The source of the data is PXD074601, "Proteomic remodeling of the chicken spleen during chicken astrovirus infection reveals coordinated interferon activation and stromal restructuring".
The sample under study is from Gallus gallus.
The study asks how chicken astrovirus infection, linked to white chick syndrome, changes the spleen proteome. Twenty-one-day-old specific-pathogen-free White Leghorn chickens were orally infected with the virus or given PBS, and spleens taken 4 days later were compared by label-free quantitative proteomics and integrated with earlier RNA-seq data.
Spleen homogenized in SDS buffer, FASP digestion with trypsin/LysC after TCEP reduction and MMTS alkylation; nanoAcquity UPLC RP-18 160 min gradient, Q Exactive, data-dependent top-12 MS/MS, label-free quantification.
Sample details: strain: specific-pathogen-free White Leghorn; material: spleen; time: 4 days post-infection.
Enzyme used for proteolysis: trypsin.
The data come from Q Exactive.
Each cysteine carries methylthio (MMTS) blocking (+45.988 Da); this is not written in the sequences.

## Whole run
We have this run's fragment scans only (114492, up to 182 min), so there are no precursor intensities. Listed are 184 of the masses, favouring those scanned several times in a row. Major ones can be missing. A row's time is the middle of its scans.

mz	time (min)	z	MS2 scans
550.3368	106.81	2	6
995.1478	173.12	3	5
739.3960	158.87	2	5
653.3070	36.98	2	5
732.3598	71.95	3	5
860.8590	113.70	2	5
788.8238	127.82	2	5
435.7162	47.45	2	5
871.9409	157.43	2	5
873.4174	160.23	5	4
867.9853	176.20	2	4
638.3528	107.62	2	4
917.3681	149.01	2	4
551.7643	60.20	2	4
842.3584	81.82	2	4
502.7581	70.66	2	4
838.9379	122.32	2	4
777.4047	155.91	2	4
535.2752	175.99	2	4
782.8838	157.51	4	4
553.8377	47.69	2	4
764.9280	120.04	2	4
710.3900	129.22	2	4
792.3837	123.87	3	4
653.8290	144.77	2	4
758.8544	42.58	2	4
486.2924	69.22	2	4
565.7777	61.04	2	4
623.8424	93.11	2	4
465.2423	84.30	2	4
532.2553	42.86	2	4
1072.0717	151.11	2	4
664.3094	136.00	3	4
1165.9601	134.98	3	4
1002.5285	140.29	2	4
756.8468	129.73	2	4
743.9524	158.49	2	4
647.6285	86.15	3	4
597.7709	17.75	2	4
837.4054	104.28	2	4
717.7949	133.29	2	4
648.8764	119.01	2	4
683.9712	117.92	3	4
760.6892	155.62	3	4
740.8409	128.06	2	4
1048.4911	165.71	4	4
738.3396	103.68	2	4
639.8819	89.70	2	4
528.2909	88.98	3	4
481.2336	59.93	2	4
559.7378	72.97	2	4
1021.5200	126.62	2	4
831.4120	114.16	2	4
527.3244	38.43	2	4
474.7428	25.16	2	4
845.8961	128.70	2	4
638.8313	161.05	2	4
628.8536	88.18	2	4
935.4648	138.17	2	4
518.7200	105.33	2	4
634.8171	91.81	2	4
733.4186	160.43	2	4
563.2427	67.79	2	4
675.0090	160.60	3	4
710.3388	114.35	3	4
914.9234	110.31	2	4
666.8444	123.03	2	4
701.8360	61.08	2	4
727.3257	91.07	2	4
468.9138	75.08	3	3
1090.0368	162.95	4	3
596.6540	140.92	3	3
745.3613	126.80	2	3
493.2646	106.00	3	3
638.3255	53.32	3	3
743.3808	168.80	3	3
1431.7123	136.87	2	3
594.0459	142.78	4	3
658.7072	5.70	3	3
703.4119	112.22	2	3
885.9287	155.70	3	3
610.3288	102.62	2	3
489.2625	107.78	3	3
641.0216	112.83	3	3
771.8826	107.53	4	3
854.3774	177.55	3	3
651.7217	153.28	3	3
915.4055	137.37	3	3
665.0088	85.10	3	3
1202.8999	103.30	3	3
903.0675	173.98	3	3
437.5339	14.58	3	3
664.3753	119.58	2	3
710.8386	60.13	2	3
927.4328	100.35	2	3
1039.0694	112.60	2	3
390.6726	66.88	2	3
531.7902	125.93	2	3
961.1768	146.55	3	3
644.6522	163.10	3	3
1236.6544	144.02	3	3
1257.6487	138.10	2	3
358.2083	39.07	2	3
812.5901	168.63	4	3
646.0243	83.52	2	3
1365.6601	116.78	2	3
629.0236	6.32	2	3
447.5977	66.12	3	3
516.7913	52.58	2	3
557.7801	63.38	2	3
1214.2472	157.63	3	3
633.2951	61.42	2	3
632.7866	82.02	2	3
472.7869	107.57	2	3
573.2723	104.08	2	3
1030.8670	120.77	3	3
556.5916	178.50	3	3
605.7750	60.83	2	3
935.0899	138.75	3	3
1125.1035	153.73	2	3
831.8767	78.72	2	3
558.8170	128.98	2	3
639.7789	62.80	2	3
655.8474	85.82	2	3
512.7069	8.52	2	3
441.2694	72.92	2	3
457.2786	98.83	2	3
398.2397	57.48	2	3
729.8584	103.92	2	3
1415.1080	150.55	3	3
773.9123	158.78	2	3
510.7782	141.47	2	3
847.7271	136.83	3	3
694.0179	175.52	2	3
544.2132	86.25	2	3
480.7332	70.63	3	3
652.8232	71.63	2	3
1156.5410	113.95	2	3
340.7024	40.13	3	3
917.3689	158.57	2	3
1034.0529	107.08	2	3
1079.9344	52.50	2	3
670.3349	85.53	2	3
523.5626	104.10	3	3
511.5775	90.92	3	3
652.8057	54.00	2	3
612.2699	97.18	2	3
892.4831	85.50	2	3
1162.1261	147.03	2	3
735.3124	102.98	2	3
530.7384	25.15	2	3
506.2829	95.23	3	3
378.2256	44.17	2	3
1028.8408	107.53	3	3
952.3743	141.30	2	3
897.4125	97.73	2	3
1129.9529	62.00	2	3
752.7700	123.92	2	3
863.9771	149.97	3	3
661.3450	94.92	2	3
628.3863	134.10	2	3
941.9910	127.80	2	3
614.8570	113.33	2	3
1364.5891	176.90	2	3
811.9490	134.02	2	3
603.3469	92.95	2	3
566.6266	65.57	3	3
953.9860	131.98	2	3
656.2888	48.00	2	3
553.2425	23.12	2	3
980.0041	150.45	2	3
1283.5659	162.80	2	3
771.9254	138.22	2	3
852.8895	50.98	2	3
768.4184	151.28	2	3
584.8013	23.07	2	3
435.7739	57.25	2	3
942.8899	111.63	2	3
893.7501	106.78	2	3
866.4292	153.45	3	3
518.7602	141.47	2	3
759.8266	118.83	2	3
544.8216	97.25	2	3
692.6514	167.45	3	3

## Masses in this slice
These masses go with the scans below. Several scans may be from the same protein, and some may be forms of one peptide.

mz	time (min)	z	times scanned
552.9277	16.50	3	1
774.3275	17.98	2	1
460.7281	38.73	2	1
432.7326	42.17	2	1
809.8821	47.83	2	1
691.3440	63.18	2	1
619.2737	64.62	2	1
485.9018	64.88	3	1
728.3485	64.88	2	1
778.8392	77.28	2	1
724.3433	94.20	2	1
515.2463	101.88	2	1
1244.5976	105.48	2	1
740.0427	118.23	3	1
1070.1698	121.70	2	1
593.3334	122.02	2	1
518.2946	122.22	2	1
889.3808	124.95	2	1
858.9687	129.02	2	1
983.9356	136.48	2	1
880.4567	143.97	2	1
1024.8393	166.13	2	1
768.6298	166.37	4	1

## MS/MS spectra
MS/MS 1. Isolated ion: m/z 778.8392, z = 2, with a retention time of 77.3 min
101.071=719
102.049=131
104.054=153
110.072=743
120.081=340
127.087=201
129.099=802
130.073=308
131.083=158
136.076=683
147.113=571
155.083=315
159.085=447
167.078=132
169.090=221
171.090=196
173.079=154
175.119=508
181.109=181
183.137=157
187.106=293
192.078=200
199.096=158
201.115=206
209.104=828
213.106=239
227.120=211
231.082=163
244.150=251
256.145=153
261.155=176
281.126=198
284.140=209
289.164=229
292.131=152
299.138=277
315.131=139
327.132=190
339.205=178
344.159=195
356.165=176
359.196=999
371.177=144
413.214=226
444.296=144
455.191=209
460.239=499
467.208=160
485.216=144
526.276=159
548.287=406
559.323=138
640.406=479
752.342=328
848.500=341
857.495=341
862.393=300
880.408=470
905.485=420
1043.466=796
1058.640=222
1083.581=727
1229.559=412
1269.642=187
Assignment: GDGPWYQYETPDK via the M+1 peak (firm, 99%)
From: NADH dehydrogenase [ubiquinone] 1 beta subcomplex subunit 5, mitochondrial (NDUFB5, A0A8V0Z4N1)
Matched peaks:
101.071=719 [imm Q]
102.049=131 [?]
104.054=153 [?]
110.072=743 [?]
120.081=340 [?]
127.087=201 [?]
129.099=802 [?]
130.073=308 [?]
131.083=158 [?]
136.076=683 [imm Y]
147.113=571 [y1]
155.083=315 [?]
159.085=447 [?]
167.078=132 [?]
169.090=221 [?]
171.090=196 [?]
173.079=154 [?]
175.119=508 [?]
181.109=181 [?]
183.137=157 [?]
187.106=293 [?]
192.078=200 [?]
199.096=158 [?]
201.115=206 [?]
209.104=828 [?]
213.106=239 [?]
227.120=211 [?]
231.082=163 [?]
244.150=251 [?]
256.145=153 [?]
261.155=176 [?]
281.126=198 [?]
284.140=209 [?]
289.164=229 [?]
292.131=152 [?]
299.138=277 [a4]
315.131=139 [?]
327.132=190 [b4]
339.205=178 [?]
344.159=195 [?]
356.165=176 [?]
359.196=999 [y3]
371.177=144 [?]
413.214=226 [?]
444.296=144 [?]
455.191=209 [int YQY]
460.239=499 [y4]
467.208=160 [?]
485.216=144 [?]
526.276=159 [?]
548.287=406 [?]
559.323=138 [?]
640.406=479 [?]
752.342=328 [y6]
848.500=341 [?]
857.495=341 [?]
862.393=300 [y7-H2O]
880.408=470 [y7]
905.485=420 [?]
1043.466=796 [y8]
1058.640=222 [?]
1083.581=727 [?]
1229.559=412 [y9]
1269.642=187 [?]

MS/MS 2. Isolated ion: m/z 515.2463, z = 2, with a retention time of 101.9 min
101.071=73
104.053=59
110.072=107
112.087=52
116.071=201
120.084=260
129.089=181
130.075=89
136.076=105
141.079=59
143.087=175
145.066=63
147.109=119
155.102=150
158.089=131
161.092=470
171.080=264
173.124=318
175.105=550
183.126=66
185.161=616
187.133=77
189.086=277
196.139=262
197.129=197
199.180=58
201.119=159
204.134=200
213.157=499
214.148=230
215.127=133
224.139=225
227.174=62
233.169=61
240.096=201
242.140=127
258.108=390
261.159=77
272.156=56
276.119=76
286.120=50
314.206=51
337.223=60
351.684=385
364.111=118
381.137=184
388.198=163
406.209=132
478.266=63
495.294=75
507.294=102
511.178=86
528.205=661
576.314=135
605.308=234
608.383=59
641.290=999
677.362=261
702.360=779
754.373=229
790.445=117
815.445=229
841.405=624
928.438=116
Assignment: TSSILFCGR (firm, 99%)
From: Leukocyte elastase inhibitor (RCJMB04_6n9, Q5ZLB6)
Matched peaks:
101.071=73 [?]
104.053=59 [?]
110.072=107 [?]
112.087=52 [imm R-NH3]
116.071=201 [?]
120.084=260 [?]
129.089=181 [?]
130.075=89 [?]
136.076=105 [?]
141.079=59 [?]
143.087=175 [?]
145.066=63 [?]
147.109=119 [?]
155.102=150 [?]
158.089=131 [?]
161.092=470 [a2]
171.080=264 [?]
173.124=318 [?]
175.105=550 [?]
183.126=66 [?]
185.161=616 [?]
187.133=77 [?]
189.086=277 [b2]
196.139=262 [?]
197.129=197 [?]
199.180=58 [?]
201.119=159 [?]
204.134=200 [?]
213.157=499 [?]
214.148=230 [?]
215.127=133 [?]
224.139=225 [?]
227.174=62 [?]
233.169=61 [?]
240.096=201 [?]
242.140=127 [?]
258.108=390 [b3-H2O]
261.159=77 [?]
272.156=56 [?]
276.119=76 [b3]
286.120=50 [?]
314.206=51 [int SIL]
337.223=60 [?]
351.684=385 [?]
364.111=118 [y3-NH3]
381.137=184 [y3]
388.198=163 [?]
406.209=132 [?]
478.266=63 [?]
495.294=75 [?]
507.294=102 [?]
511.178=86 [y4-NH3]
528.205=661 [y4]
576.314=135 [?]
605.308=234 [?]
608.383=59 [?]
641.290=999 [y5]
677.362=261 [?]
702.360=779 [?]
754.373=229 [y6]
790.445=117 [?]
815.445=229 [?]
841.405=624 [y7]
928.438=116 [y8]

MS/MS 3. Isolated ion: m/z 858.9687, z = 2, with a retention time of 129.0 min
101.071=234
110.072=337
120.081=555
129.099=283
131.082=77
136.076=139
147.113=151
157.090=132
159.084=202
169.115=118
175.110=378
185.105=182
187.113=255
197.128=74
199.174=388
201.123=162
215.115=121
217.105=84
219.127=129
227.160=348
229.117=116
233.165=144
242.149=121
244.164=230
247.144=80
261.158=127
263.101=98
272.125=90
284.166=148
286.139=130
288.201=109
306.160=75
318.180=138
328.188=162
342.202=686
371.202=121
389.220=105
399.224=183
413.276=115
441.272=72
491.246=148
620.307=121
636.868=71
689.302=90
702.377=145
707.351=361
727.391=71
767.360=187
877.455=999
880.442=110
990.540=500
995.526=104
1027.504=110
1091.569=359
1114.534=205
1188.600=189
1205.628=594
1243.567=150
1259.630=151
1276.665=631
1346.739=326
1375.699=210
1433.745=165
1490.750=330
Assignment: ILDVANTLGLSNTVMR (firm, 99%)
From: Golgi SNAP receptor complex member 2 (GOSR2, A0A8V1A9S7)
Matched peaks:
101.071=234 [?]
110.072=337 [?]
120.081=555 [?]
129.099=283 [?]
131.082=77 [?]
136.076=139 [?]
147.113=151 [?]
157.090=132 [?]
159.084=202 [?]
169.115=118 [?]
175.110=378 [?]
185.105=182 [?]
187.113=255 [?]
197.128=74 [?]
199.174=388 [?]
201.123=162 [?]
215.115=121 [?]
217.105=84 [?]
219.127=129 [?]
227.160=348 [?]
229.117=116 [?]
233.165=144 [?]
242.149=121 [?]
244.164=230 [?]
247.144=80 [?]
261.158=127 [?]
263.101=98 [?]
272.125=90 [?]
284.166=148 [?]
286.139=130 [int DVA]
288.201=109 [?]
306.160=75 [y2]
318.180=138 [?]
328.188=162 [int LDV]
342.202=686 [b3]
371.202=121 [?]
389.220=105 [?]
399.224=183 [int LDVA]
413.276=115 [a4]
441.272=72 [b4]
491.246=148 [?]
620.307=121 [?]
636.868=71 [?]
689.302=90 [?]
702.377=145 [?]
707.351=361 [y6]
727.391=71 [b7]
767.360=187 [?]
877.455=999 [y8]
880.442=110 [?]
990.540=500 [y9]
995.526=104 [?]
1027.504=110 [?]
1091.569=359 [y10]
1114.534=205 [?]
1188.600=189 [y11-NH3]
1205.628=594 [y11]
1243.567=150 [?]
1259.630=151 [y12-NH3]
1276.665=631 [y12]
1346.739=326 [?]
1375.699=210 [?]
1433.745=165 [?]
1490.750=330 [y14]

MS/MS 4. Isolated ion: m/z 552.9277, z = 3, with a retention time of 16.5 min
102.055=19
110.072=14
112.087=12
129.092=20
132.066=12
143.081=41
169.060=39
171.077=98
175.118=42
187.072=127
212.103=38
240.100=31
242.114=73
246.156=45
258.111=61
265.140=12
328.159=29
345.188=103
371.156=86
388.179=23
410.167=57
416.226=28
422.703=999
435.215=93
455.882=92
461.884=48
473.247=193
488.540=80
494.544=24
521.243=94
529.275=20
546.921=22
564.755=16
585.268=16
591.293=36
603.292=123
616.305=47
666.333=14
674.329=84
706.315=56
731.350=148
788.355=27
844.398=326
Assignment: RRPSGEADGDSPGEAR (good, 90%)
From: Tankyrase 1 binding protein 1 (TNKS1BP1, A0A8V1A0V8)
Matched peaks:
102.055=19 [imm E]
110.072=14 [?]
112.087=12 [imm R-NH3]
129.092=20 [?]
132.066=12 [?]
143.081=41 [?]
169.060=39 [?]
171.077=98 [?]
175.118=42 [y1]
187.072=127 [?]
212.103=38 [?]
240.100=31 [?]
242.114=73 [?]
246.156=45 [y2]
258.111=61 [?]
265.140=12 [y5 2+]
328.159=29 [?]
345.188=103 [?]
371.156=86 [?]
388.179=23 [?]
410.167=57 [?]
416.226=28 [?]
422.703=999 [?]
435.215=93 [b8 2+]
455.882=92 [?]
461.884=48 [?]
473.247=193 [?]
488.540=80 [?]
494.544=24 [?]
521.243=94 [b10 2+]
529.275=20 [y5]
546.921=22 [prec-H2O 3+]
564.755=16 [b11 2+]
585.268=16 [?]
591.293=36 [?]
603.292=123 [?]
616.305=47 [y6]
666.333=14 [b6-NH3]
674.329=84 [?]
706.315=56 [b14 2+]
731.350=148 [?]
788.355=27 [y8]
844.398=326 [?]

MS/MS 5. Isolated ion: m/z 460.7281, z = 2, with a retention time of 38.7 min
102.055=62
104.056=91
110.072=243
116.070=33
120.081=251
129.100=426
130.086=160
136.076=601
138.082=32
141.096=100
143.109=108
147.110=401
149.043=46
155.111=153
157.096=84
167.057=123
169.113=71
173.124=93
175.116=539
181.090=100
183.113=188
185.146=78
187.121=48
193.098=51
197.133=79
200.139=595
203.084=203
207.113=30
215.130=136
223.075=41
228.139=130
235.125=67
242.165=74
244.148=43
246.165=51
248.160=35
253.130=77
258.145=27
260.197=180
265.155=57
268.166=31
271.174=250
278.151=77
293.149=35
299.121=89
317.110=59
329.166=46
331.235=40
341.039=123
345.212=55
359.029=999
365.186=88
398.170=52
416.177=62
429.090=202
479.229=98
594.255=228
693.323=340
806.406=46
Assignment: NLVDNSMK (firm, 99%)
From: NADH dehydrogenase [ubiquinone] 1 beta subcomplex subunit 5, mitochondrial (NDUFB5, A0A8V0Z4N1)
Matched peaks:
102.055=62 [?]
104.056=91 [?]
110.072=243 [?]
116.070=33 [?]
120.081=251 [?]
129.100=426 [?]
130.086=160 [y1-NH3]
136.076=601 [?]
138.082=32 [?]
141.096=100 [?]
143.109=108 [?]
147.110=401 [y1]
149.043=46 [?]
155.111=153 [?]
157.096=84 [?]
167.057=123 [?]
169.113=71 [?]
173.124=93 [?]
175.116=539 [?]
181.090=100 [?]
183.113=188 [?]
185.146=78 [?]
187.121=48 [?]
193.098=51 [?]
197.133=79 [?]
200.139=595 [a2]
203.084=203 [?]
207.113=30 [?]
215.130=136 [?]
223.075=41 [?]
228.139=130 [?]
235.125=67 [?]
242.165=74 [?]
244.148=43 [?]
246.165=51 [?]
248.160=35 [?]
253.130=77 [?]
258.145=27 [?]
260.197=180 [?]
265.155=57 [?]
268.166=31 [?]
271.174=250 [?]
278.151=77 [y2]
293.149=35 [?]
299.121=89 [?]
317.110=59 [int DNS]
329.166=46 [?]
331.235=40 [?]
341.039=123 [?]
345.212=55 [?]
359.029=999 [?]
365.186=88 [y3]
398.170=52 [?]
416.177=62 [int VDNS]
429.090=202 [?]
479.229=98 [y4]
594.255=228 [y5]
693.323=340 [y6]
806.406=46 [y7]

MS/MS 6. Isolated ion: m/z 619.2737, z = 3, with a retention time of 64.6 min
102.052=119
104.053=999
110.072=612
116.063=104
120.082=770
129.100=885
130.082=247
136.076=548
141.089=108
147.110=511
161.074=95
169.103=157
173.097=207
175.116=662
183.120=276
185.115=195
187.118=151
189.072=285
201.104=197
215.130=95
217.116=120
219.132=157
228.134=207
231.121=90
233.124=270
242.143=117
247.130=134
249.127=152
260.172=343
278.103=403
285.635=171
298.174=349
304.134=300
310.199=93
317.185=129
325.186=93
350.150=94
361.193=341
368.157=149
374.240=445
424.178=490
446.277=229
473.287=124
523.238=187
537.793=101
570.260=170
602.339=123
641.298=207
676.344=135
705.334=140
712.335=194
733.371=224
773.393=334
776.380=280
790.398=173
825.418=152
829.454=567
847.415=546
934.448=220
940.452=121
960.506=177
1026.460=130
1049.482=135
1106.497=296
Assignment: no peptide assigned

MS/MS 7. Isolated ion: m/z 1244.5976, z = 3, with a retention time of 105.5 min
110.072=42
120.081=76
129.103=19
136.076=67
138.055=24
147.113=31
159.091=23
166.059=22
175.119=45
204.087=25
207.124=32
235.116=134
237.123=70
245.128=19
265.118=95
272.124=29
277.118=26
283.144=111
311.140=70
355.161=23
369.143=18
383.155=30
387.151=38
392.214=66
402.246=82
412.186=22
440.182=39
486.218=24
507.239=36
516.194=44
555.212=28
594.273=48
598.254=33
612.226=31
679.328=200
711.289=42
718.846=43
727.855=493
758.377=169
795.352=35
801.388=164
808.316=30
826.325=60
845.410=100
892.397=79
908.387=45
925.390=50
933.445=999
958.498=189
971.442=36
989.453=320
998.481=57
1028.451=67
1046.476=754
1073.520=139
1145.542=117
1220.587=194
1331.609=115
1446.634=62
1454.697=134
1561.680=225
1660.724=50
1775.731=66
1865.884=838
Assignment: no reliable match

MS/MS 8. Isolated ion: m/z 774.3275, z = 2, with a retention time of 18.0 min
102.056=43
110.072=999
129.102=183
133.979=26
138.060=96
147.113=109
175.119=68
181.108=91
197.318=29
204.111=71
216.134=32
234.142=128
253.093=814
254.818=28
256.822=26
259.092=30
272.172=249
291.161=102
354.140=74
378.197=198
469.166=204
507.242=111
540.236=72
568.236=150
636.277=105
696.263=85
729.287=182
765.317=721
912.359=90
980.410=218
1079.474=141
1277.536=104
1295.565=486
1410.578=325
Assignment: HDTDVNTEEESGSK (firm, 99%)
From: Cytochrome P450 4V2 (CYP4V2, A0A8V0YT74)
Matched peaks:
102.056=43 [imm E]
110.072=999 [imm H]
129.102=183 [y1-H2O]
133.979=26 [?]
138.060=96 [?]
147.113=109 [y1]
175.119=68 [?]
181.108=91 [?]
197.318=29 [?]
204.111=71 [?]
216.134=32 [y2-H2O]
234.142=128 [y2]
253.093=814 [b2]
254.818=28 [?]
256.822=26 [?]
259.092=30 [int EE]
272.172=249 [?]
291.161=102 [y3]
354.140=74 [b3]
378.197=198 [y4]
469.166=204 [b4]
507.242=111 [y5]
540.236=72 [y10 2+]
568.236=150 [b5]
636.277=105 [y6]
696.263=85 [?]
729.287=182 [?]
765.317=721 [y7]
912.359=90 [b8]
980.410=218 [y9]
1079.474=141 [y10]
1277.536=104 [y12-H2O]
1295.565=486 [y12]
1410.578=325 [y13]

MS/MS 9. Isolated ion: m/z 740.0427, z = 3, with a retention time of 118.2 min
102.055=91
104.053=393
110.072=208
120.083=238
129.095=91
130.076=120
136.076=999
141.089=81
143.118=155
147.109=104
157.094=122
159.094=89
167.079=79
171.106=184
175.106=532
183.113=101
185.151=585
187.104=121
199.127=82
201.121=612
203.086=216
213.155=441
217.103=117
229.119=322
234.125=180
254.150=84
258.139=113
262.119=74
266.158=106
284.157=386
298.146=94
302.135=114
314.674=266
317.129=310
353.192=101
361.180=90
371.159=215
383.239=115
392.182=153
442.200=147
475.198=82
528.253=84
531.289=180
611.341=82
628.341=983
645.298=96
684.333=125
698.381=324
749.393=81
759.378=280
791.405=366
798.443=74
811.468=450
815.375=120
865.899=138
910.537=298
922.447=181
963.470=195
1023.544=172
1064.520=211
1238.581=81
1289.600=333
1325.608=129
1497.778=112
Assignment: MANFSGISSGNELVLSEVVHK (good, 90%)
From: Leukocyte elastase inhibitor (RCJMB04_6n9, Q5ZLB6)
Matched peaks:
102.055=91 [imm E]
104.053=393 [imm M]
110.072=208 [imm H]
120.083=238 [imm F]
129.095=91 [?]
130.076=120 [?]
136.076=999 [?]
141.089=81 [?]
143.118=155 [?]
147.109=104 [?]
157.094=122 [?]
159.094=89 [?]
167.079=79 [?]
171.106=184 [?]
175.106=532 [?]
183.113=101 [?]
185.151=585 [?]
187.104=121 [?]
199.127=82 [?]
201.121=612 [?]
203.086=216 [b2]
213.155=441 [?]
217.103=117 [?]
229.119=322 [?]
234.125=180 [?]
254.150=84 [?]
258.139=113 [?]
262.119=74 [?]
266.158=106 [y2-H2O]
284.157=386 [?]
298.146=94 [?]
302.135=114 [?]
314.674=266 [?]
317.129=310 [b3]
353.192=101 [?]
361.180=90 [?]
371.159=215 [?]
383.239=115 [y3]
392.182=153 [?]
442.200=147 [?]
475.198=82 [?]
528.253=84 [?]
531.289=180 [?]
611.341=82 [y5]
628.341=983 [?]
645.298=96 [?]
684.333=125 [?]
698.381=324 [y6]
749.393=81 [y14 2+]
759.378=280 [?]
791.405=366 [?]
798.443=74 [?]
811.468=450 [y7]
815.375=120 [?]
865.899=138 [?]
910.537=298 [y8]
922.447=181 [?]
963.470=195 [?]
1023.544=172 [?]
1064.520=211 [?]
1238.581=81 [?]
1289.600=333 [?]
1325.608=129 [?]
1497.778=112 [y14]

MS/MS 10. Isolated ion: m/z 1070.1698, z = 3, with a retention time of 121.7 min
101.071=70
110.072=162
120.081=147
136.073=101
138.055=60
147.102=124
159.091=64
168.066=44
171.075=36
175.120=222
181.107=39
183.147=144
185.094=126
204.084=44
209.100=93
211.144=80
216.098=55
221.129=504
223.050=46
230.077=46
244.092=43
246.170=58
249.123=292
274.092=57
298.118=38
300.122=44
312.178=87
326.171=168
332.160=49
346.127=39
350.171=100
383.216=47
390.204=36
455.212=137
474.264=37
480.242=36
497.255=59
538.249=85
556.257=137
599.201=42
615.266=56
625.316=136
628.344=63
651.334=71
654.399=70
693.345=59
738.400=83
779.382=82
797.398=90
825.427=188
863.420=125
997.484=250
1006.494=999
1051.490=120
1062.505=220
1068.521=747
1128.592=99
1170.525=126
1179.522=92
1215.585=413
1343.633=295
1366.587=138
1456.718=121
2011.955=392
Assignment: TFTTNDSDTTIPIDETLQFNESLQNAHR (firm, 99%)
From: Golgi SNAP receptor complex member 2 (GOSR2, A0A8V1A9S7)
Matched peaks:
101.071=70 [imm Q]
110.072=162 [imm H]
120.081=147 [imm F]
136.073=101 [?]
138.055=60 [?]
147.102=124 [?]
159.091=64 [?]
168.066=44 [?]
171.075=36 [?]
175.120=222 [y1]
181.107=39 [?]
183.147=144 [int IP-CO]
185.094=126 [?]
204.084=44 [?]
209.100=93 [?]
211.144=80 [int IP]
216.098=55 [int TN]
221.129=504 [a2]
223.050=46 [?]
230.077=46 [int ND]
244.092=43 [int NE]
246.170=58 [?]
249.123=292 [b2]
274.092=57 [?]
298.118=38 [?]
300.122=44 [?]
312.178=87 [y2]
326.171=168 [int PID]
332.160=49 [b3-H2O]
346.127=39 [?]
350.171=100 [b3]
383.216=47 [y3]
390.204=36 [?]
455.212=137 [int PIDE]
474.264=37 [?]
480.242=36 [?]
497.255=59 [y4]
538.249=85 [?]
556.257=137 [int PIDET]
599.201=42 [?]
615.266=56 [?]
625.316=136 [y5]
628.344=63 [?]
651.334=71 [?]
654.399=70 [?]
693.345=59 [?]
738.400=83 [y6]
779.382=82 [y13 2+]
797.398=90 [?]
825.427=188 [y7]
863.420=125 [?]
997.484=250 [y17-H2O 2+]
1006.494=999 [y17 2+]
1051.490=120 [y9-NH3]
1062.505=220 [?]
1068.521=747 [y9]
1128.592=99 [?]
1170.525=126 [?]
1179.522=92 [b11-H2O]
1215.585=413 [y10]
1343.633=295 [y11]
1366.587=138 [?]
1456.718=121 [y12]
2011.955=392 [y17]

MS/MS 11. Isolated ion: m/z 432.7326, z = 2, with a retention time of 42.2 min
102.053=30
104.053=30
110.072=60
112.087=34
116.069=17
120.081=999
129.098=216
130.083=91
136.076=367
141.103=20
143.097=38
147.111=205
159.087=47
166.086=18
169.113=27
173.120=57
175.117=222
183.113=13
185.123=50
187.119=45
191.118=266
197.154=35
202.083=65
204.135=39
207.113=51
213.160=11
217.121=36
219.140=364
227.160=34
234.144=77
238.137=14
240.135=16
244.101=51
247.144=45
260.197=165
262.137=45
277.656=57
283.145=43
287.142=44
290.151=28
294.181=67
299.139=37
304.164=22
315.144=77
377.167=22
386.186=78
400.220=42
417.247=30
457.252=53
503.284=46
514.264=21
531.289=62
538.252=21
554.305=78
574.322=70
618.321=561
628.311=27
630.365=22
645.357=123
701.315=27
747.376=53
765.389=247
Assignment: VFSNLER (firm, 99%)
From: Golgi SNAP receptor complex member 2 (GOSR2, A0A8V1A9S7)
Matched peaks:
102.053=30 [?]
104.053=30 [?]
110.072=60 [?]
112.087=34 [imm R-NH3]
116.069=17 [?]
120.081=999 [imm F]
129.098=216 [?]
130.083=91 [?]
136.076=367 [?]
141.103=20 [?]
143.097=38 [?]
147.111=205 [?]
159.087=47 [?]
166.086=18 [?]
169.113=27 [?]
173.120=57 [?]
175.117=222 [y1]
183.113=13 [?]
185.123=50 [?]
187.119=45 [?]
191.118=266 [?]
197.154=35 [?]
202.083=65 [?]
204.135=39 [?]
207.113=51 [?]
213.160=11 [?]
217.121=36 [?]
219.140=364 [?]
227.160=34 [?]
234.144=77 [?]
238.137=14 [?]
240.135=16 [?]
244.101=51 [?]
247.144=45 [b2]
260.197=165 [?]
262.137=45 [?]
277.656=57 [?]
283.145=43 [?]
287.142=44 [?]
290.151=28 [?]
294.181=67 [?]
299.139=37 [?]
304.164=22 [y2]
315.144=77 [?]
377.167=22 [?]
386.186=78 [?]
400.220=42 [y3-NH3]
417.247=30 [y3]
457.252=53 [?]
503.284=46 [?]
514.264=21 [y4-NH3]
531.289=62 [y4]
538.252=21 [?]
554.305=78 [?]
574.322=70 [?]
618.321=561 [y5]
628.311=27 [?]
630.365=22 [?]
645.357=123 [?]
701.315=27 [?]
747.376=53 [y6-H2O]
765.389=247 [y6]

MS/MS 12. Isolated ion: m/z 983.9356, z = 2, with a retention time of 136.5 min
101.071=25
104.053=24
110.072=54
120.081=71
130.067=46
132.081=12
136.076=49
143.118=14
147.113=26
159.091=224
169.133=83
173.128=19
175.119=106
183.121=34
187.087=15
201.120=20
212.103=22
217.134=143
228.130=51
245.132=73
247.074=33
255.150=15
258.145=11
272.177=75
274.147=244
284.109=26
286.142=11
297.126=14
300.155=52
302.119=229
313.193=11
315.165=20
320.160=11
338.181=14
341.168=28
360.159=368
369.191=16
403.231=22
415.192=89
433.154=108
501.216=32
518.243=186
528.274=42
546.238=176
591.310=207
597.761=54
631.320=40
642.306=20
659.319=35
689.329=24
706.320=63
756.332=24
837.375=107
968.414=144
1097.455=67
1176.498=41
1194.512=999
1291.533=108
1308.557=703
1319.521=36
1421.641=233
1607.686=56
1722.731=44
Assignment: LMDWINPEMMDSTEVR (firm, 99%)
From: Leukocyte elastase inhibitor (RCJMB04_6n9, Q5ZLB6)
Matched peaks:
101.071=25 [?]
104.053=24 [imm M]
110.072=54 [?]
120.081=71 [?]
130.067=46 [?]
132.081=12 [?]
136.076=49 [?]
143.118=14 [?]
147.113=26 [?]
159.091=224 [imm W]
169.133=83 [?]
173.128=19 [?]
175.119=106 [y1]
183.121=34 [?]
187.087=15 [?]
201.120=20 [?]
212.103=22 [int NP]
217.134=143 [a2]
228.130=51 [?]
245.132=73 [b2]
247.074=33 [int MD]
255.150=15 [?]
258.145=11 [?]
272.177=75 [?]
274.147=244 [?]
284.109=26 [?]
286.142=11 [?]
297.126=14 [?]
300.155=52 [?]
302.119=229 [?]
313.193=11 [?]
315.165=20 [?]
320.160=11 [?]
338.181=14 [?]
341.168=28 [?]
360.159=368 [b3]
369.191=16 [?]
403.231=22 [y3]
415.192=89 [?]
433.154=108 [int MDW]
501.216=32 [?]
518.243=186 [a4]
528.274=42 [?]
546.238=176 [b4]
591.310=207 [y5]
597.761=54 [y10 2+]
631.320=40 [?]
642.306=20 [?]
659.319=35 [b5]
689.329=24 [?]
706.320=63 [?]
756.332=24 [b6-NH3]
837.375=107 [y7]
968.414=144 [y8]
1097.455=67 [y9]
1176.498=41 [y10-H2O]
1194.512=999 [y10]
1291.533=108 [y11-NH3]
1308.557=703 [y11]
1319.521=36 [?]
1421.641=233 [y12]
1607.686=56 [?]
1722.731=44 [y14]

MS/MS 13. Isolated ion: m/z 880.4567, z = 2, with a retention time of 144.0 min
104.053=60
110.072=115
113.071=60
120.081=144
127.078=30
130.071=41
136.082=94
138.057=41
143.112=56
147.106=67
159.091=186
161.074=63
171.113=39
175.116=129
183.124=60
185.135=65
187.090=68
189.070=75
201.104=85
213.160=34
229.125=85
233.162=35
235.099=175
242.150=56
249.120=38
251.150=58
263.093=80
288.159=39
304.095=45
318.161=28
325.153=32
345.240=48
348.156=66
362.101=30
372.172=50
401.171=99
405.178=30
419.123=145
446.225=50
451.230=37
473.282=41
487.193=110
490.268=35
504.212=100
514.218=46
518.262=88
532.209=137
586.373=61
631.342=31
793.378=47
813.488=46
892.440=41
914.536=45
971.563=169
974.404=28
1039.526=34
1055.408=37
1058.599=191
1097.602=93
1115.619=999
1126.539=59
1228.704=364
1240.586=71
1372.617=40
Assignment: GMDDLIGSGTNILQGLR (firm, 99%)
From: Golgi SNAP receptor complex member 2 (GOSR2, A0A8V1A9S7)
Matched peaks:
104.053=60 [imm M]
110.072=115 [?]
113.071=60 [?]
120.081=144 [?]
127.078=30 [?]
130.071=41 [?]
136.082=94 [?]
138.057=41 [?]
143.112=56 [?]
147.106=67 [?]
159.091=186 [?]
161.074=63 [a2]
171.113=39 [int IG]
175.116=129 [y1]
183.124=60 [?]
185.135=65 [?]
187.090=68 [?]
189.070=75 [b2]
201.104=85 [?]
213.160=34 [?]
229.125=85 [?]
233.162=35 [?]
235.099=175 [?]
242.150=56 [int LQ]
249.120=38 [?]
251.150=58 [?]
263.093=80 [?]
288.159=39 [?]
304.095=45 [b3]
318.161=28 [?]
325.153=32 [?]
345.240=48 [?]
348.156=66 [?]
362.101=30 [int MDD]
372.172=50 [?]
401.171=99 [?]
405.178=30 [?]
419.123=145 [b4]
446.225=50 [?]
451.230=37 [?]
473.282=41 [y4]
487.193=110 [?]
490.268=35 [?]
504.212=100 [a5]
514.218=46 [?]
518.262=88 [?]
532.209=137 [b5]
586.373=61 [y5]
631.342=31 [?]
793.378=47 [?]
813.488=46 [y7]
892.440=41 [?]
914.536=45 [y8]
971.563=169 [y9]
974.404=28 [?]
1039.526=34 [?]
1055.408=37 [?]
1058.599=191 [y10]
1097.602=93 [y11-H2O]
1115.619=999 [y11]
1126.539=59 [?]
1228.704=364 [y12]
1240.586=71 [?]
1372.617=40 [?]

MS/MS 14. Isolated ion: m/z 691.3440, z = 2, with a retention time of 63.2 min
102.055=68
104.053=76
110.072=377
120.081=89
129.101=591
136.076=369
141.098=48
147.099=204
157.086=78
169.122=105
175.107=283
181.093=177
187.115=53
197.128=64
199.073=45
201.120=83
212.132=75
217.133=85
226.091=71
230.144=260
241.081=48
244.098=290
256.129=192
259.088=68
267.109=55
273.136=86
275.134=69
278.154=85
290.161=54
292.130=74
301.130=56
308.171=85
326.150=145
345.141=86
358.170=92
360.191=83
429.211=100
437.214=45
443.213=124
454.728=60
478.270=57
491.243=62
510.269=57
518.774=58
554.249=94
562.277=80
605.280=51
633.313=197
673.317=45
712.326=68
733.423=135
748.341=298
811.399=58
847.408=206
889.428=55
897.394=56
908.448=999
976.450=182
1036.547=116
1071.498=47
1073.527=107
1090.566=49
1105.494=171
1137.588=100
Assignment: NETKPVQMMFR via the M+1 peak (firm, 99%)
From: Leukocyte elastase inhibitor (RCJMB04_6n9, Q5ZLB6)
Matched peaks:
102.055=68 [imm E]
104.053=76 [imm M]
110.072=377 [?]
120.081=89 [imm F]
129.101=591 [?]
136.076=369 [?]
141.098=48 [?]
147.099=204 [?]
157.086=78 [?]
169.122=105 [?]
175.107=283 [?]
181.093=177 [?]
187.115=53 [?]
197.128=64 [?]
199.073=45 [?]
201.120=83 [?]
212.132=75 [?]
217.133=85 [?]
226.091=71 [?]
230.144=260 [?]
241.081=48 [?]
244.098=290 [?]
256.129=192 [?]
259.088=68 [?]
267.109=55 [?]
273.136=86 [?]
275.134=69 [?]
278.154=85 [?]
290.161=54 [?]
292.130=74 [?]
301.130=56 [?]
308.171=85 [?]
326.150=145 [?]
345.141=86 [b3]
358.170=92 [?]
360.191=83 [?]
429.211=100 [?]
437.214=45 [?]
443.213=124 [?]
454.728=60 [y7 2+]
478.270=57 [?]
491.243=62 [?]
510.269=57 [y8-NH3 2+]
518.774=58 [y8 2+]
554.249=94 [?]
562.277=80 [?]
605.280=51 [?]
633.313=197 [?]
673.317=45 [?]
712.326=68 [y5]
733.423=135 [?]
748.341=298 [?]
811.399=58 [y6]
847.408=206 [?]
889.428=55 [?]
897.394=56 [?]
908.448=999 [y7]
976.450=182 [?]
1036.547=116 [y8]
1071.498=47 [?]
1073.527=107 [?]
1090.566=49 [?]
1105.494=171 [?]
1137.588=100 [y9]

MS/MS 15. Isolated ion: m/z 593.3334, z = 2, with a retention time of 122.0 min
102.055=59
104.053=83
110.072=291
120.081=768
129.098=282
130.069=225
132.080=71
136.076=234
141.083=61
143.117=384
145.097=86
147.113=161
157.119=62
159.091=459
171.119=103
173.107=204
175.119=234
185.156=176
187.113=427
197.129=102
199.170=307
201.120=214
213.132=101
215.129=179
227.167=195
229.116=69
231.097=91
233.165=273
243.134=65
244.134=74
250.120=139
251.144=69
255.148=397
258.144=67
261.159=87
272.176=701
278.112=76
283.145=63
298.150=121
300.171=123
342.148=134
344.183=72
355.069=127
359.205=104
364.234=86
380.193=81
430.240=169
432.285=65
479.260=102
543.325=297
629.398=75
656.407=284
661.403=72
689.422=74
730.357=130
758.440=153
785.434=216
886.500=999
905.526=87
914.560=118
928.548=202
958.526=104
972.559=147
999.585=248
Assignment: WLTELLASPR (firm, 99%)
From: Tankyrase 1 binding protein 1 (TNKS1BP1, A0A8V1A0V8)
Matched peaks:
102.055=59 [imm E]
104.053=83 [?]
110.072=291 [?]
120.081=768 [?]
129.098=282 [?]
130.069=225 [?]
132.080=71 [?]
136.076=234 [?]
141.083=61 [?]
143.117=384 [?]
145.097=86 [?]
147.113=161 [?]
157.119=62 [?]
159.091=459 [imm W]
171.119=103 [?]
173.107=204 [?]
175.119=234 [y1]
185.156=176 [?]
187.113=427 [?]
197.129=102 [?]
199.170=307 [?]
201.120=214 [?]
213.132=101 [?]
215.129=179 [?]
227.167=195 [?]
229.116=69 [?]
231.097=91 [?]
233.165=273 [?]
243.134=65 [?]
244.134=74 [?]
250.120=139 [?]
251.144=69 [?]
255.148=397 [y2-NH3]
258.144=67 [?]
261.159=87 [?]
272.176=701 [?]
278.112=76 [?]
283.145=63 [?]
298.150=121 [?]
300.171=123 [b2]
342.148=134 [?]
344.183=72 [int LTE]
355.069=127 [?]
359.205=104 [y3]
364.234=86 [?]
380.193=81 [?]
430.240=169 [y4]
432.285=65 [?]
479.260=102 [?]
543.325=297 [y5]
629.398=75 [?]
656.407=284 [y6]
661.403=72 [?]
689.422=74 [?]
730.357=130 [?]
758.440=153 [?]
785.434=216 [?]
886.500=999 [y8]
905.526=87 [?]
914.560=118 [?]
928.548=202 [?]
958.526=104 [?]
972.559=147 [?]
999.585=248 [y9]

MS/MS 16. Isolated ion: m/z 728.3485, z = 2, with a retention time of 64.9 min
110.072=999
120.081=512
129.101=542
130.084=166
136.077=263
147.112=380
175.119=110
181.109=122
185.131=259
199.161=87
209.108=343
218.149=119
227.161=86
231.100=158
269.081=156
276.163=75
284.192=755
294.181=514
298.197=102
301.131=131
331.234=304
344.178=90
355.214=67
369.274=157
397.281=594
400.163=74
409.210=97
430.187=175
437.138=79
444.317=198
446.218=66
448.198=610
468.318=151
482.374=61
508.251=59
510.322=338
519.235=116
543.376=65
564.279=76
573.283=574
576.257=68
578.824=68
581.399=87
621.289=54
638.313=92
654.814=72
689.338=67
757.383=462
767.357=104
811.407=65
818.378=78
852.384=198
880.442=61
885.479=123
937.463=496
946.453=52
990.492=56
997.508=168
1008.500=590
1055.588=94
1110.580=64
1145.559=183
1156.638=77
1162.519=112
Assignment: FYHAGLEQTDFK (firm, 99%)
From: Leukocyte elastase inhibitor (RCJMB04_6n9, Q5ZLB6)
Matched peaks:
110.072=999 [imm H]
120.081=512 [imm F]
129.101=542 [y1-H2O]
130.084=166 [y1-NH3]
136.077=263 [imm Y]
147.112=380 [y1]
175.119=110 [?]
181.109=122 [?]
185.131=259 [?]
199.161=87 [?]
209.108=343 [?]
218.149=119 [?]
227.161=86 [?]
231.100=158 [?]
269.081=156 [?]
276.163=75 [?]
284.192=755 [?]
294.181=514 [y2]
298.197=102 [?]
301.131=131 [int YH]
331.234=304 [?]
344.178=90 [?]
355.214=67 [?]
369.274=157 [?]
397.281=594 [?]
400.163=74 [?]
409.210=97 [y3]
430.187=175 [b3-H2O]
437.138=79 [?]
444.317=198 [?]
446.218=66 [?]
448.198=610 [b3]
468.318=151 [?]
482.374=61 [?]
508.251=59 [?]
510.322=338 [?]
519.235=116 [b4]
543.376=65 [?]
564.279=76 [y10-H2O 2+]
573.283=574 [y10 2+]
576.257=68 [b5]
578.824=68 [?]
581.399=87 [?]
621.289=54 [y5-NH3]
638.313=92 [y5]
654.814=72 [y11 2+]
689.338=67 [b6]
757.383=462 [?]
767.357=104 [y6]
811.407=65 [?]
818.378=78 [b7]
852.384=198 [?]
880.442=61 [y7]
885.479=123 [?]
937.463=496 [y8]
946.453=52 [?]
990.492=56 [y9-H2O]
997.508=168 [?]
1008.500=590 [y9]
1055.588=94 [?]
1110.580=64 [?]
1145.559=183 [y10]
1156.638=77 [?]
1162.519=112 [b10]

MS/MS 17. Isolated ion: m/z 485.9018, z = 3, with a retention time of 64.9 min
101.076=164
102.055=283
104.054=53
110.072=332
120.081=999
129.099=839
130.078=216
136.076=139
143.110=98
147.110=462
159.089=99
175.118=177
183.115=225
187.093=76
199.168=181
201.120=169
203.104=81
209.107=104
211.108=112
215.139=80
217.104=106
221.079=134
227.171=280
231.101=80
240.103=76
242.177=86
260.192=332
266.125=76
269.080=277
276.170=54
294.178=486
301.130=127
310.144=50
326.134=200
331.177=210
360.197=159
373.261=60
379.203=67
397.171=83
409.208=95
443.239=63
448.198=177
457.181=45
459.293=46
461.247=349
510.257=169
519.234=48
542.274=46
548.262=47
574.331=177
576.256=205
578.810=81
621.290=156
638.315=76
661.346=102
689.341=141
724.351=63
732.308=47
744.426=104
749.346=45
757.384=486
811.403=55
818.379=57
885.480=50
Same neutral mass as scan 16, at another charge and at about the same time. Recurring here: scan 16's b3, b4, b5, b6, b7, y2, y3 and y5.
Assignment: FYHAGLEQTDFK (firm, 99%)
From: Leukocyte elastase inhibitor (RCJMB04_6n9, Q5ZLB6)
Matched peaks:
101.076=164 [?]
102.055=283 [imm E]
104.054=53 [?]
110.072=332 [imm H]
120.081=999 [imm F]
129.099=839 [?]
130.078=216 [?]
136.076=139 [imm Y]
143.110=98 [?]
147.110=462 [?]
159.089=99 [?]
175.118=177 [?]
183.115=225 [?]
187.093=76 [?]
199.168=181 [?]
201.120=169 [?]
203.104=81 [?]
209.107=104 [?]
211.108=112 [?]
215.139=80 [?]
217.104=106 [?]
221.079=134 [?]
227.171=280 [?]
231.101=80 [?]
240.103=76 [?]
242.177=86 [?]
260.192=332 [?]
266.125=76 [int HAG]
269.080=277 [?]
276.170=54 [y2-H2O]
294.178=486 [y2]
301.130=127 [?]
310.144=50 [?]
326.134=200 [?]
331.177=210 [?]
360.197=159 [?]
373.261=60 [?]
379.203=67 [?]
397.171=83 [?]
409.208=95 [y3]
443.239=63 [?]
448.198=177 [b3]
457.181=45 [?]
459.293=46 [?]
461.247=349 [?]
510.257=169 [y4]
519.234=48 [b4]
542.274=46 [?]
548.262=47 [a5]
574.331=177 [?]
576.256=205 [b5]
578.810=81 [?]
621.290=156 [y5-NH3]
638.315=76 [y5]
661.346=102 [a6]
689.341=141 [b6]
724.351=63 [?]
732.308=47 [?]
744.426=104 [?]
749.346=45 [y6-H2O]
757.384=486 [?]
811.403=55 [?]
818.379=57 [b7]
885.480=50 [?]

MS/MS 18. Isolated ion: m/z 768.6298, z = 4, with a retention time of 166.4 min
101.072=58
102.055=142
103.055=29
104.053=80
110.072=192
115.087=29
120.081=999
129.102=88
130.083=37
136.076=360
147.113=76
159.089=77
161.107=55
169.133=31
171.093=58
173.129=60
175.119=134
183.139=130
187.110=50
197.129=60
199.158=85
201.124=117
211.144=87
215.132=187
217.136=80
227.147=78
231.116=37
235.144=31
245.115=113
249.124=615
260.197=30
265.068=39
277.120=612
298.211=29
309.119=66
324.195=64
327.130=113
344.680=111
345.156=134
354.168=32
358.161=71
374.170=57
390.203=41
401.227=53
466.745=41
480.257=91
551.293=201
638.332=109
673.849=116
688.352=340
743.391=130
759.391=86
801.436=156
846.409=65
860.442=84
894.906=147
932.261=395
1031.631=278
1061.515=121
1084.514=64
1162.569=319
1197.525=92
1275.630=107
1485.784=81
Assignment: FELEDLNMRPDPEPLLTEMIHAAAYR (good, 90%)
From: Mitochondrial-processing peptidase subunit alpha (RCJMB04_20l2, Q5ZJ49)
Matched peaks:
101.072=58 [?]
102.055=142 [imm E]
103.055=29 [?]
104.053=80 [imm M]
110.072=192 [imm H]
115.087=29 [?]
120.081=999 [imm F]
129.102=88 [?]
130.083=37 [?]
136.076=360 [imm Y]
147.113=76 [?]
159.089=77 [?]
161.107=55 [?]
169.133=31 [?]
171.093=58 [?]
173.129=60 [?]
175.119=134 [y1]
183.139=130 [?]
187.110=50 [?]
197.129=60 [?]
199.158=85 [?]
201.124=117 [?]
211.144=87 [int PL]
215.132=187 [?]
217.136=80 [?]
227.147=78 [?]
231.116=37 [?]
235.144=31 [?]
245.115=113 [?]
249.124=615 [a2]
260.197=30 [?]
265.068=39 [?]
277.120=612 [b2]
298.211=29 [?]
309.119=66 [?]
324.195=64 [?]
327.130=113 [?]
344.680=111 [y6 2+]
345.156=134 [?]
354.168=32 [?]
358.161=71 [int LED]
374.170=57 [?]
390.203=41 [b3]
401.227=53 [y7 2+]
466.745=41 [y8 2+]
480.257=91 [y4]
551.293=201 [y5]
638.332=109 [y11 2+]
673.849=116 [?]
688.352=340 [y6]
743.391=130 [y13 2+]
759.391=86 [?]
801.436=156 [y7]
846.409=65 [?]
860.442=84 [?]
894.906=147 [?]
932.261=395 [?]
1031.631=278 [?]
1061.515=121 [y9]
1084.514=64 [?]
1162.569=319 [y10]
1197.525=92 [?]
1275.630=107 [y11]
1485.784=81 [y13]

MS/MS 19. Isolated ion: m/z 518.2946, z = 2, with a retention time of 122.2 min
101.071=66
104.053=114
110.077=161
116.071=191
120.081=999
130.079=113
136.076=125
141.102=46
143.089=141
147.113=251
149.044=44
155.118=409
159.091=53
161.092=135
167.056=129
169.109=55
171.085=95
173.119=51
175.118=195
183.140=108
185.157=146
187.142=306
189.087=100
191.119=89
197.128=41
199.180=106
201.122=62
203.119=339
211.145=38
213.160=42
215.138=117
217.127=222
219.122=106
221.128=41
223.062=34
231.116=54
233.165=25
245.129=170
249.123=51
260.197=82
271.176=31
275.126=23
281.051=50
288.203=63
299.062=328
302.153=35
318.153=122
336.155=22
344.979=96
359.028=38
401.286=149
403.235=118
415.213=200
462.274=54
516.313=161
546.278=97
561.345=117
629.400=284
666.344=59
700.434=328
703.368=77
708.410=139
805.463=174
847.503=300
Assignment: STFALDLLR (firm, 99%)
From: Leukocyte elastase inhibitor (RCJMB04_6n9, Q5ZLB6)
Matched peaks:
101.071=66 [?]
104.053=114 [?]
110.077=161 [?]
116.071=191 [?]
120.081=999 [imm F]
130.079=113 [?]
136.076=125 [?]
141.102=46 [?]
143.089=141 [?]
147.113=251 [?]
149.044=44 [?]
155.118=409 [?]
159.091=53 [?]
161.092=135 [a2]
167.056=129 [?]
169.109=55 [?]
171.085=95 [?]
173.119=51 [?]
175.118=195 [y1]
183.140=108 [?]
185.157=146 [?]
187.142=306 [?]
189.087=100 [b2]
191.119=89 [?]
197.128=41 [?]
199.180=106 [?]
201.122=62 [?]
203.119=339 [?]
211.145=38 [?]
213.160=42 [?]
215.138=117 [?]
217.127=222 [?]
219.122=106 [?]
221.128=41 [?]
223.062=34 [?]
231.116=54 [?]
233.165=25 [?]
245.129=170 [?]
249.123=51 [?]
260.197=82 [?]
271.176=31 [y2-NH3]
275.126=23 [?]
281.051=50 [?]
288.203=63 [y2]
299.062=328 [?]
302.153=35 [?]
318.153=122 [?]
336.155=22 [b3]
344.979=96 [?]
359.028=38 [?]
401.286=149 [y3]
403.235=118 [?]
415.213=200 [?]
462.274=54 [?]
516.313=161 [y4]
546.278=97 [?]
561.345=117 [?]
629.400=284 [y5]
666.344=59 [?]
700.434=328 [y6]
703.368=77 [?]
708.410=139 [?]
805.463=174 [?]
847.503=300 [y7]

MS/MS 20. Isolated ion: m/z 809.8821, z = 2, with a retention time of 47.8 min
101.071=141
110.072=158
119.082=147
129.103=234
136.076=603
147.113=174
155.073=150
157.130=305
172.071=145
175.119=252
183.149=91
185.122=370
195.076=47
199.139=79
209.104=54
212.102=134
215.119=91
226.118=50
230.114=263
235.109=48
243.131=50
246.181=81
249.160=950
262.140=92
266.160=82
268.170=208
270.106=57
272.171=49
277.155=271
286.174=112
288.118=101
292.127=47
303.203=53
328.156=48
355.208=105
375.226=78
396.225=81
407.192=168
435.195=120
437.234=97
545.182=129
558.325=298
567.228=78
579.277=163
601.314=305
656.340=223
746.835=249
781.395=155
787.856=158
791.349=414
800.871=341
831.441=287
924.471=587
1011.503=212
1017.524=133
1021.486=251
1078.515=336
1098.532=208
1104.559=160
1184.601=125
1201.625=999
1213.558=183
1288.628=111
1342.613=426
Assignment: YIEDSSPETLEAHK (firm, 99%)
From: Importin-11 (IPO11, A0A8V0YDA3)
Matched peaks:
101.071=141 [?]
110.072=158 [imm H]
119.082=147 [?]
129.103=234 [y1-H2O]
136.076=603 [imm Y]
147.113=174 [y1]
155.073=150 [?]
157.130=305 [?]
172.071=145 [?]
175.119=252 [?]
183.149=91 [?]
185.122=370 [?]
195.076=47 [?]
199.139=79 [?]
209.104=54 [?]
212.102=134 [?]
215.119=91 [?]
226.118=50 [?]
230.114=263 [?]
235.109=48 [?]
243.131=50 [?]
246.181=81 [?]
249.160=950 [a2]
262.140=92 [?]
266.160=82 [y2-H2O]
268.170=208 [?]
270.106=57 [?]
272.171=49 [?]
277.155=271 [b2]
286.174=112 [?]
288.118=101 [?]
292.127=47 [?]
303.203=53 [?]
328.156=48 [?]
355.208=105 [y3]
375.226=78 [?]
396.225=81 [?]
407.192=168 [?]
435.195=120 [?]
437.234=97 [?]
545.182=129 [?]
558.325=298 [?]
567.228=78 [?]
579.277=163 [?]
601.314=305 [?]
656.340=223 [?]
746.835=249 [?]
781.395=155 [?]
787.856=158 [?]
791.349=414 [?]
800.871=341 [prec-H2O 2+]
831.441=287 [?]
924.471=587 [y8]
1011.503=212 [y9]
1017.524=133 [?]
1021.486=251 [?]
1078.515=336 [?]
1098.532=208 [y10]
1104.559=160 [?]
1184.601=125 [?]
1201.625=999 [?]
1213.558=183 [y11]
1288.628=111 [?]
1342.613=426 [y12]

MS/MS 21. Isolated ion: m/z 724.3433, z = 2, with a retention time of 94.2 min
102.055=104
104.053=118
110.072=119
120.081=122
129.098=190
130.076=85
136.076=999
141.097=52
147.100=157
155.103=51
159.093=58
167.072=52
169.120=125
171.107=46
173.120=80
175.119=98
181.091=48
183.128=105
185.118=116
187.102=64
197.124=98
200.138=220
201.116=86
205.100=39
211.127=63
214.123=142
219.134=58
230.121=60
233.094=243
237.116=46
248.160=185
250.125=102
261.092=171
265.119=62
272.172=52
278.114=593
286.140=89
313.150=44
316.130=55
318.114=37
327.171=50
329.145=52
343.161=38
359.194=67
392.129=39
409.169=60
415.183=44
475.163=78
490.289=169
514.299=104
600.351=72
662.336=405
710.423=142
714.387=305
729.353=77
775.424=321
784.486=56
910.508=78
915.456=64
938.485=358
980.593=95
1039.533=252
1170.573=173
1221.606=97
Assignment: YNMTYIGDLETK (firm, 99%)
From: Leukocyte elastase inhibitor (RCJMB04_6n9, Q5ZLB6)
Matched peaks:
102.055=104 [imm E]
104.053=118 [imm M]
110.072=119 [?]
120.081=122 [?]
129.098=190 [?]
130.076=85 [?]
136.076=999 [imm Y]
141.097=52 [?]
147.100=157 [?]
155.103=51 [?]
159.093=58 [?]
167.072=52 [?]
169.120=125 [?]
171.107=46 [?]
173.120=80 [?]
175.119=98 [?]
181.091=48 [?]
183.128=105 [?]
185.118=116 [?]
187.102=64 [?]
197.124=98 [?]
200.138=220 [?]
201.116=86 [?]
205.100=39 [int MT-CO]
211.127=63 [?]
214.123=142 [?]
219.134=58 [?]
230.121=60 [?]
233.094=243 [int MT]
237.116=46 [?]
248.160=185 [y2]
250.125=102 [?]
261.092=171 [?]
265.119=62 [int TY]
272.172=52 [?]
278.114=593 [b2]
286.140=89 [int IGD]
313.150=44 [?]
316.130=55 [?]
318.114=37 [?]
327.171=50 [?]
329.145=52 [?]
343.161=38 [?]
359.194=67 [y3-H2O]
392.129=39 [b3-NH3]
409.169=60 [?]
415.183=44 [int GDLE]
475.163=78 [?]
490.289=169 [y4]
514.299=104 [?]
600.351=72 [?]
662.336=405 [y6]
710.423=142 [?]
714.387=305 [?]
729.353=77 [?]
775.424=321 [y7]
784.486=56 [?]
910.508=78 [?]
915.456=64 [?]
938.485=358 [y8]
980.593=95 [?]
1039.533=252 [y9]
1170.573=173 [y10]
1221.606=97 [?]

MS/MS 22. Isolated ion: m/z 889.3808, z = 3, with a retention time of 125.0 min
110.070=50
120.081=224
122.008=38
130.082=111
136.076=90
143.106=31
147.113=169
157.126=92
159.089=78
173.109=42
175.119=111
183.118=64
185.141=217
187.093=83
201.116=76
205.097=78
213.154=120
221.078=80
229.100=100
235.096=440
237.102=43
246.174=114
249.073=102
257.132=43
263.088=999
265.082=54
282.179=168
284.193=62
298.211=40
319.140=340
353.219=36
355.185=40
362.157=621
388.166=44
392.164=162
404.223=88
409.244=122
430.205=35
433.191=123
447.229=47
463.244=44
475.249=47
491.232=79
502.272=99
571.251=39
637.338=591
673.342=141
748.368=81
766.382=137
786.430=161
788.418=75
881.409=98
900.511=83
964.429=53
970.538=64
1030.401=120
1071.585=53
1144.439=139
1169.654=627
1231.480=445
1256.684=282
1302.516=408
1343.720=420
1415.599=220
Assignment: unidentified

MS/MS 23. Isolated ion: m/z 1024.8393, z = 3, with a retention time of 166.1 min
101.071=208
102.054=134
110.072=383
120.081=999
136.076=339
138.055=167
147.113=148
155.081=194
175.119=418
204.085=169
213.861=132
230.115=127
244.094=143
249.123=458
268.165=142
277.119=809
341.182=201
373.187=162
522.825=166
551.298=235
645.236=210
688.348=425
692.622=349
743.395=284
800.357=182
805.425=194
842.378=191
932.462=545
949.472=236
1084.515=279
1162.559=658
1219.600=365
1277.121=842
Assignment: FELEDLNMRPDPEPLLTEMIHAAAYR via the M+1 peak (good, 90%)
From: Mitochondrial-processing peptidase subunit alpha (RCJMB04_20l2, Q5ZJ49)
Matched peaks:
101.071=208 [?]
102.054=134 [imm E]
110.072=383 [imm H]
120.081=999 [imm F]
136.076=339 [imm Y]
138.055=167 [?]
147.113=148 [?]
155.081=194 [?]
175.119=418 [y1]
204.085=169 [?]
213.861=132 [?]
230.115=127 [?]
244.094=143 [?]
249.123=458 [a2]
268.165=142 [?]
277.119=809 [b2]
341.182=201 [?]
373.187=162 [?]
522.825=166 [?]
551.298=235 [y5]
645.236=210 [?]
688.348=425 [y6]
692.622=349 [?]
743.395=284 [y13 2+]
800.357=182 [?]
805.425=194 [?]
842.378=191 [b14 2+]
932.462=545 [y8]
949.472=236 [?]
1084.515=279 [?]
1162.559=658 [y10]
1219.600=365 [y21 2+]
1277.121=842 [y22 2+]

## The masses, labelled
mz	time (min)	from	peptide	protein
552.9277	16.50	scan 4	RRPSGEADGDSPGEAR	TNKS1BP1
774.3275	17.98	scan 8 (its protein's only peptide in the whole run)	HDTDVNTEEESGSK	CYP4V2 (rests on one peptide)
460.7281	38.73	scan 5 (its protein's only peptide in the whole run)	NLVDNSMK	NDUFB5 (rests on one peptide)
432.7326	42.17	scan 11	VFSNLER	GOSR2
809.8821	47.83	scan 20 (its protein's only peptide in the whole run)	YIEDSSPETLEAHK	IPO11 (rests on one peptide)
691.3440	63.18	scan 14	NETKPVQMMFR via the M+1 peak	Leukocyte elastase inhibitor (Q5ZLB6)
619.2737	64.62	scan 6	unknown	-
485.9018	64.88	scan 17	FYHAGLEQTDFK	Leukocyte elastase inhibitor (Q5ZLB6)
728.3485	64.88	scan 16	FYHAGLEQTDFK	Leukocyte elastase inhibitor (Q5ZLB6)
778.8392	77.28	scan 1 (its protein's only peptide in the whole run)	GDGPWYQYETPDK via the M+1 peak	NDUFB5 (rests on one peptide)
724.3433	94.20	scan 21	YNMTYIGDLETK	Leukocyte elastase inhibitor (Q5ZLB6)
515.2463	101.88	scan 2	TSSILFCGR	Leukocyte elastase inhibitor (Q5ZLB6)
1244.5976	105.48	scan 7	unknown	-
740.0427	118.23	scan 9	MANFSGISSGNELVLSEVVHK	Leukocyte elastase inhibitor (Q5ZLB6)
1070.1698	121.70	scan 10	TFTTNDSDTTIPIDETLQFNESLQNAHR	GOSR2
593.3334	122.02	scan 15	WLTELLASPR	TNKS1BP1
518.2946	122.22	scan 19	STFALDLLR	Leukocyte elastase inhibitor (Q5ZLB6)
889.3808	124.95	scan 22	unknown	-
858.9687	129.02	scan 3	ILDVANTLGLSNTVMR	GOSR2
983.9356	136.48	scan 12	LMDWINPEMMDSTEVR	Leukocyte elastase inhibitor (Q5ZLB6)
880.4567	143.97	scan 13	GMDDLIGSGTNILQGLR	GOSR2
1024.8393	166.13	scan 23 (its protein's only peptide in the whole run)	FELEDLNMRPDPEPLLTEMIHAAAYR via the M+1 peak	Mitochondrial-processing peptidase subunit alpha (Q5ZJ49) (rests on one peptide)
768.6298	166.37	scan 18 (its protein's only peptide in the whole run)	FELEDLNMRPDPEPLLTEMIHAAAYR	Mitochondrial-processing peptidase subunit alpha (Q5ZJ49) (rests on one peptide)

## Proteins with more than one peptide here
- Scans 1 and 5: 2 peptides of NADH dehydrogenase [ubiquinone] 1 beta subcomplex subunit 5, mitochondrial (NDUFB5, A0A8V0Z4N1). These scans cover residues 198-218 of its 223 residues.
- Scans 2, 9, 12, 14, 16, 17, 19 and 21: 7 peptides of Leukocyte elastase inhibitor (RCJMB04_6n9, Q5ZLB6). These scans cover residues 9-17, 111-122, 190-200, 204-215, 255-270, 301-321 and 367-375 of its 379 residues.
- Scans 3, 10, 11 and 13: 4 peptides of Golgi SNAP receptor complex member 2 (GOSR2, A0A8V1A9S7). These scans cover residues 26-32, 90-134 and 147-162 of its 194 residues.
- Scans 4 and 15: 2 peptides of Tankyrase 1 binding protein 1 (TNKS1BP1, A0A8V1A0V8). These scans cover residues 243-258 and 700-709 of its 1706 residues.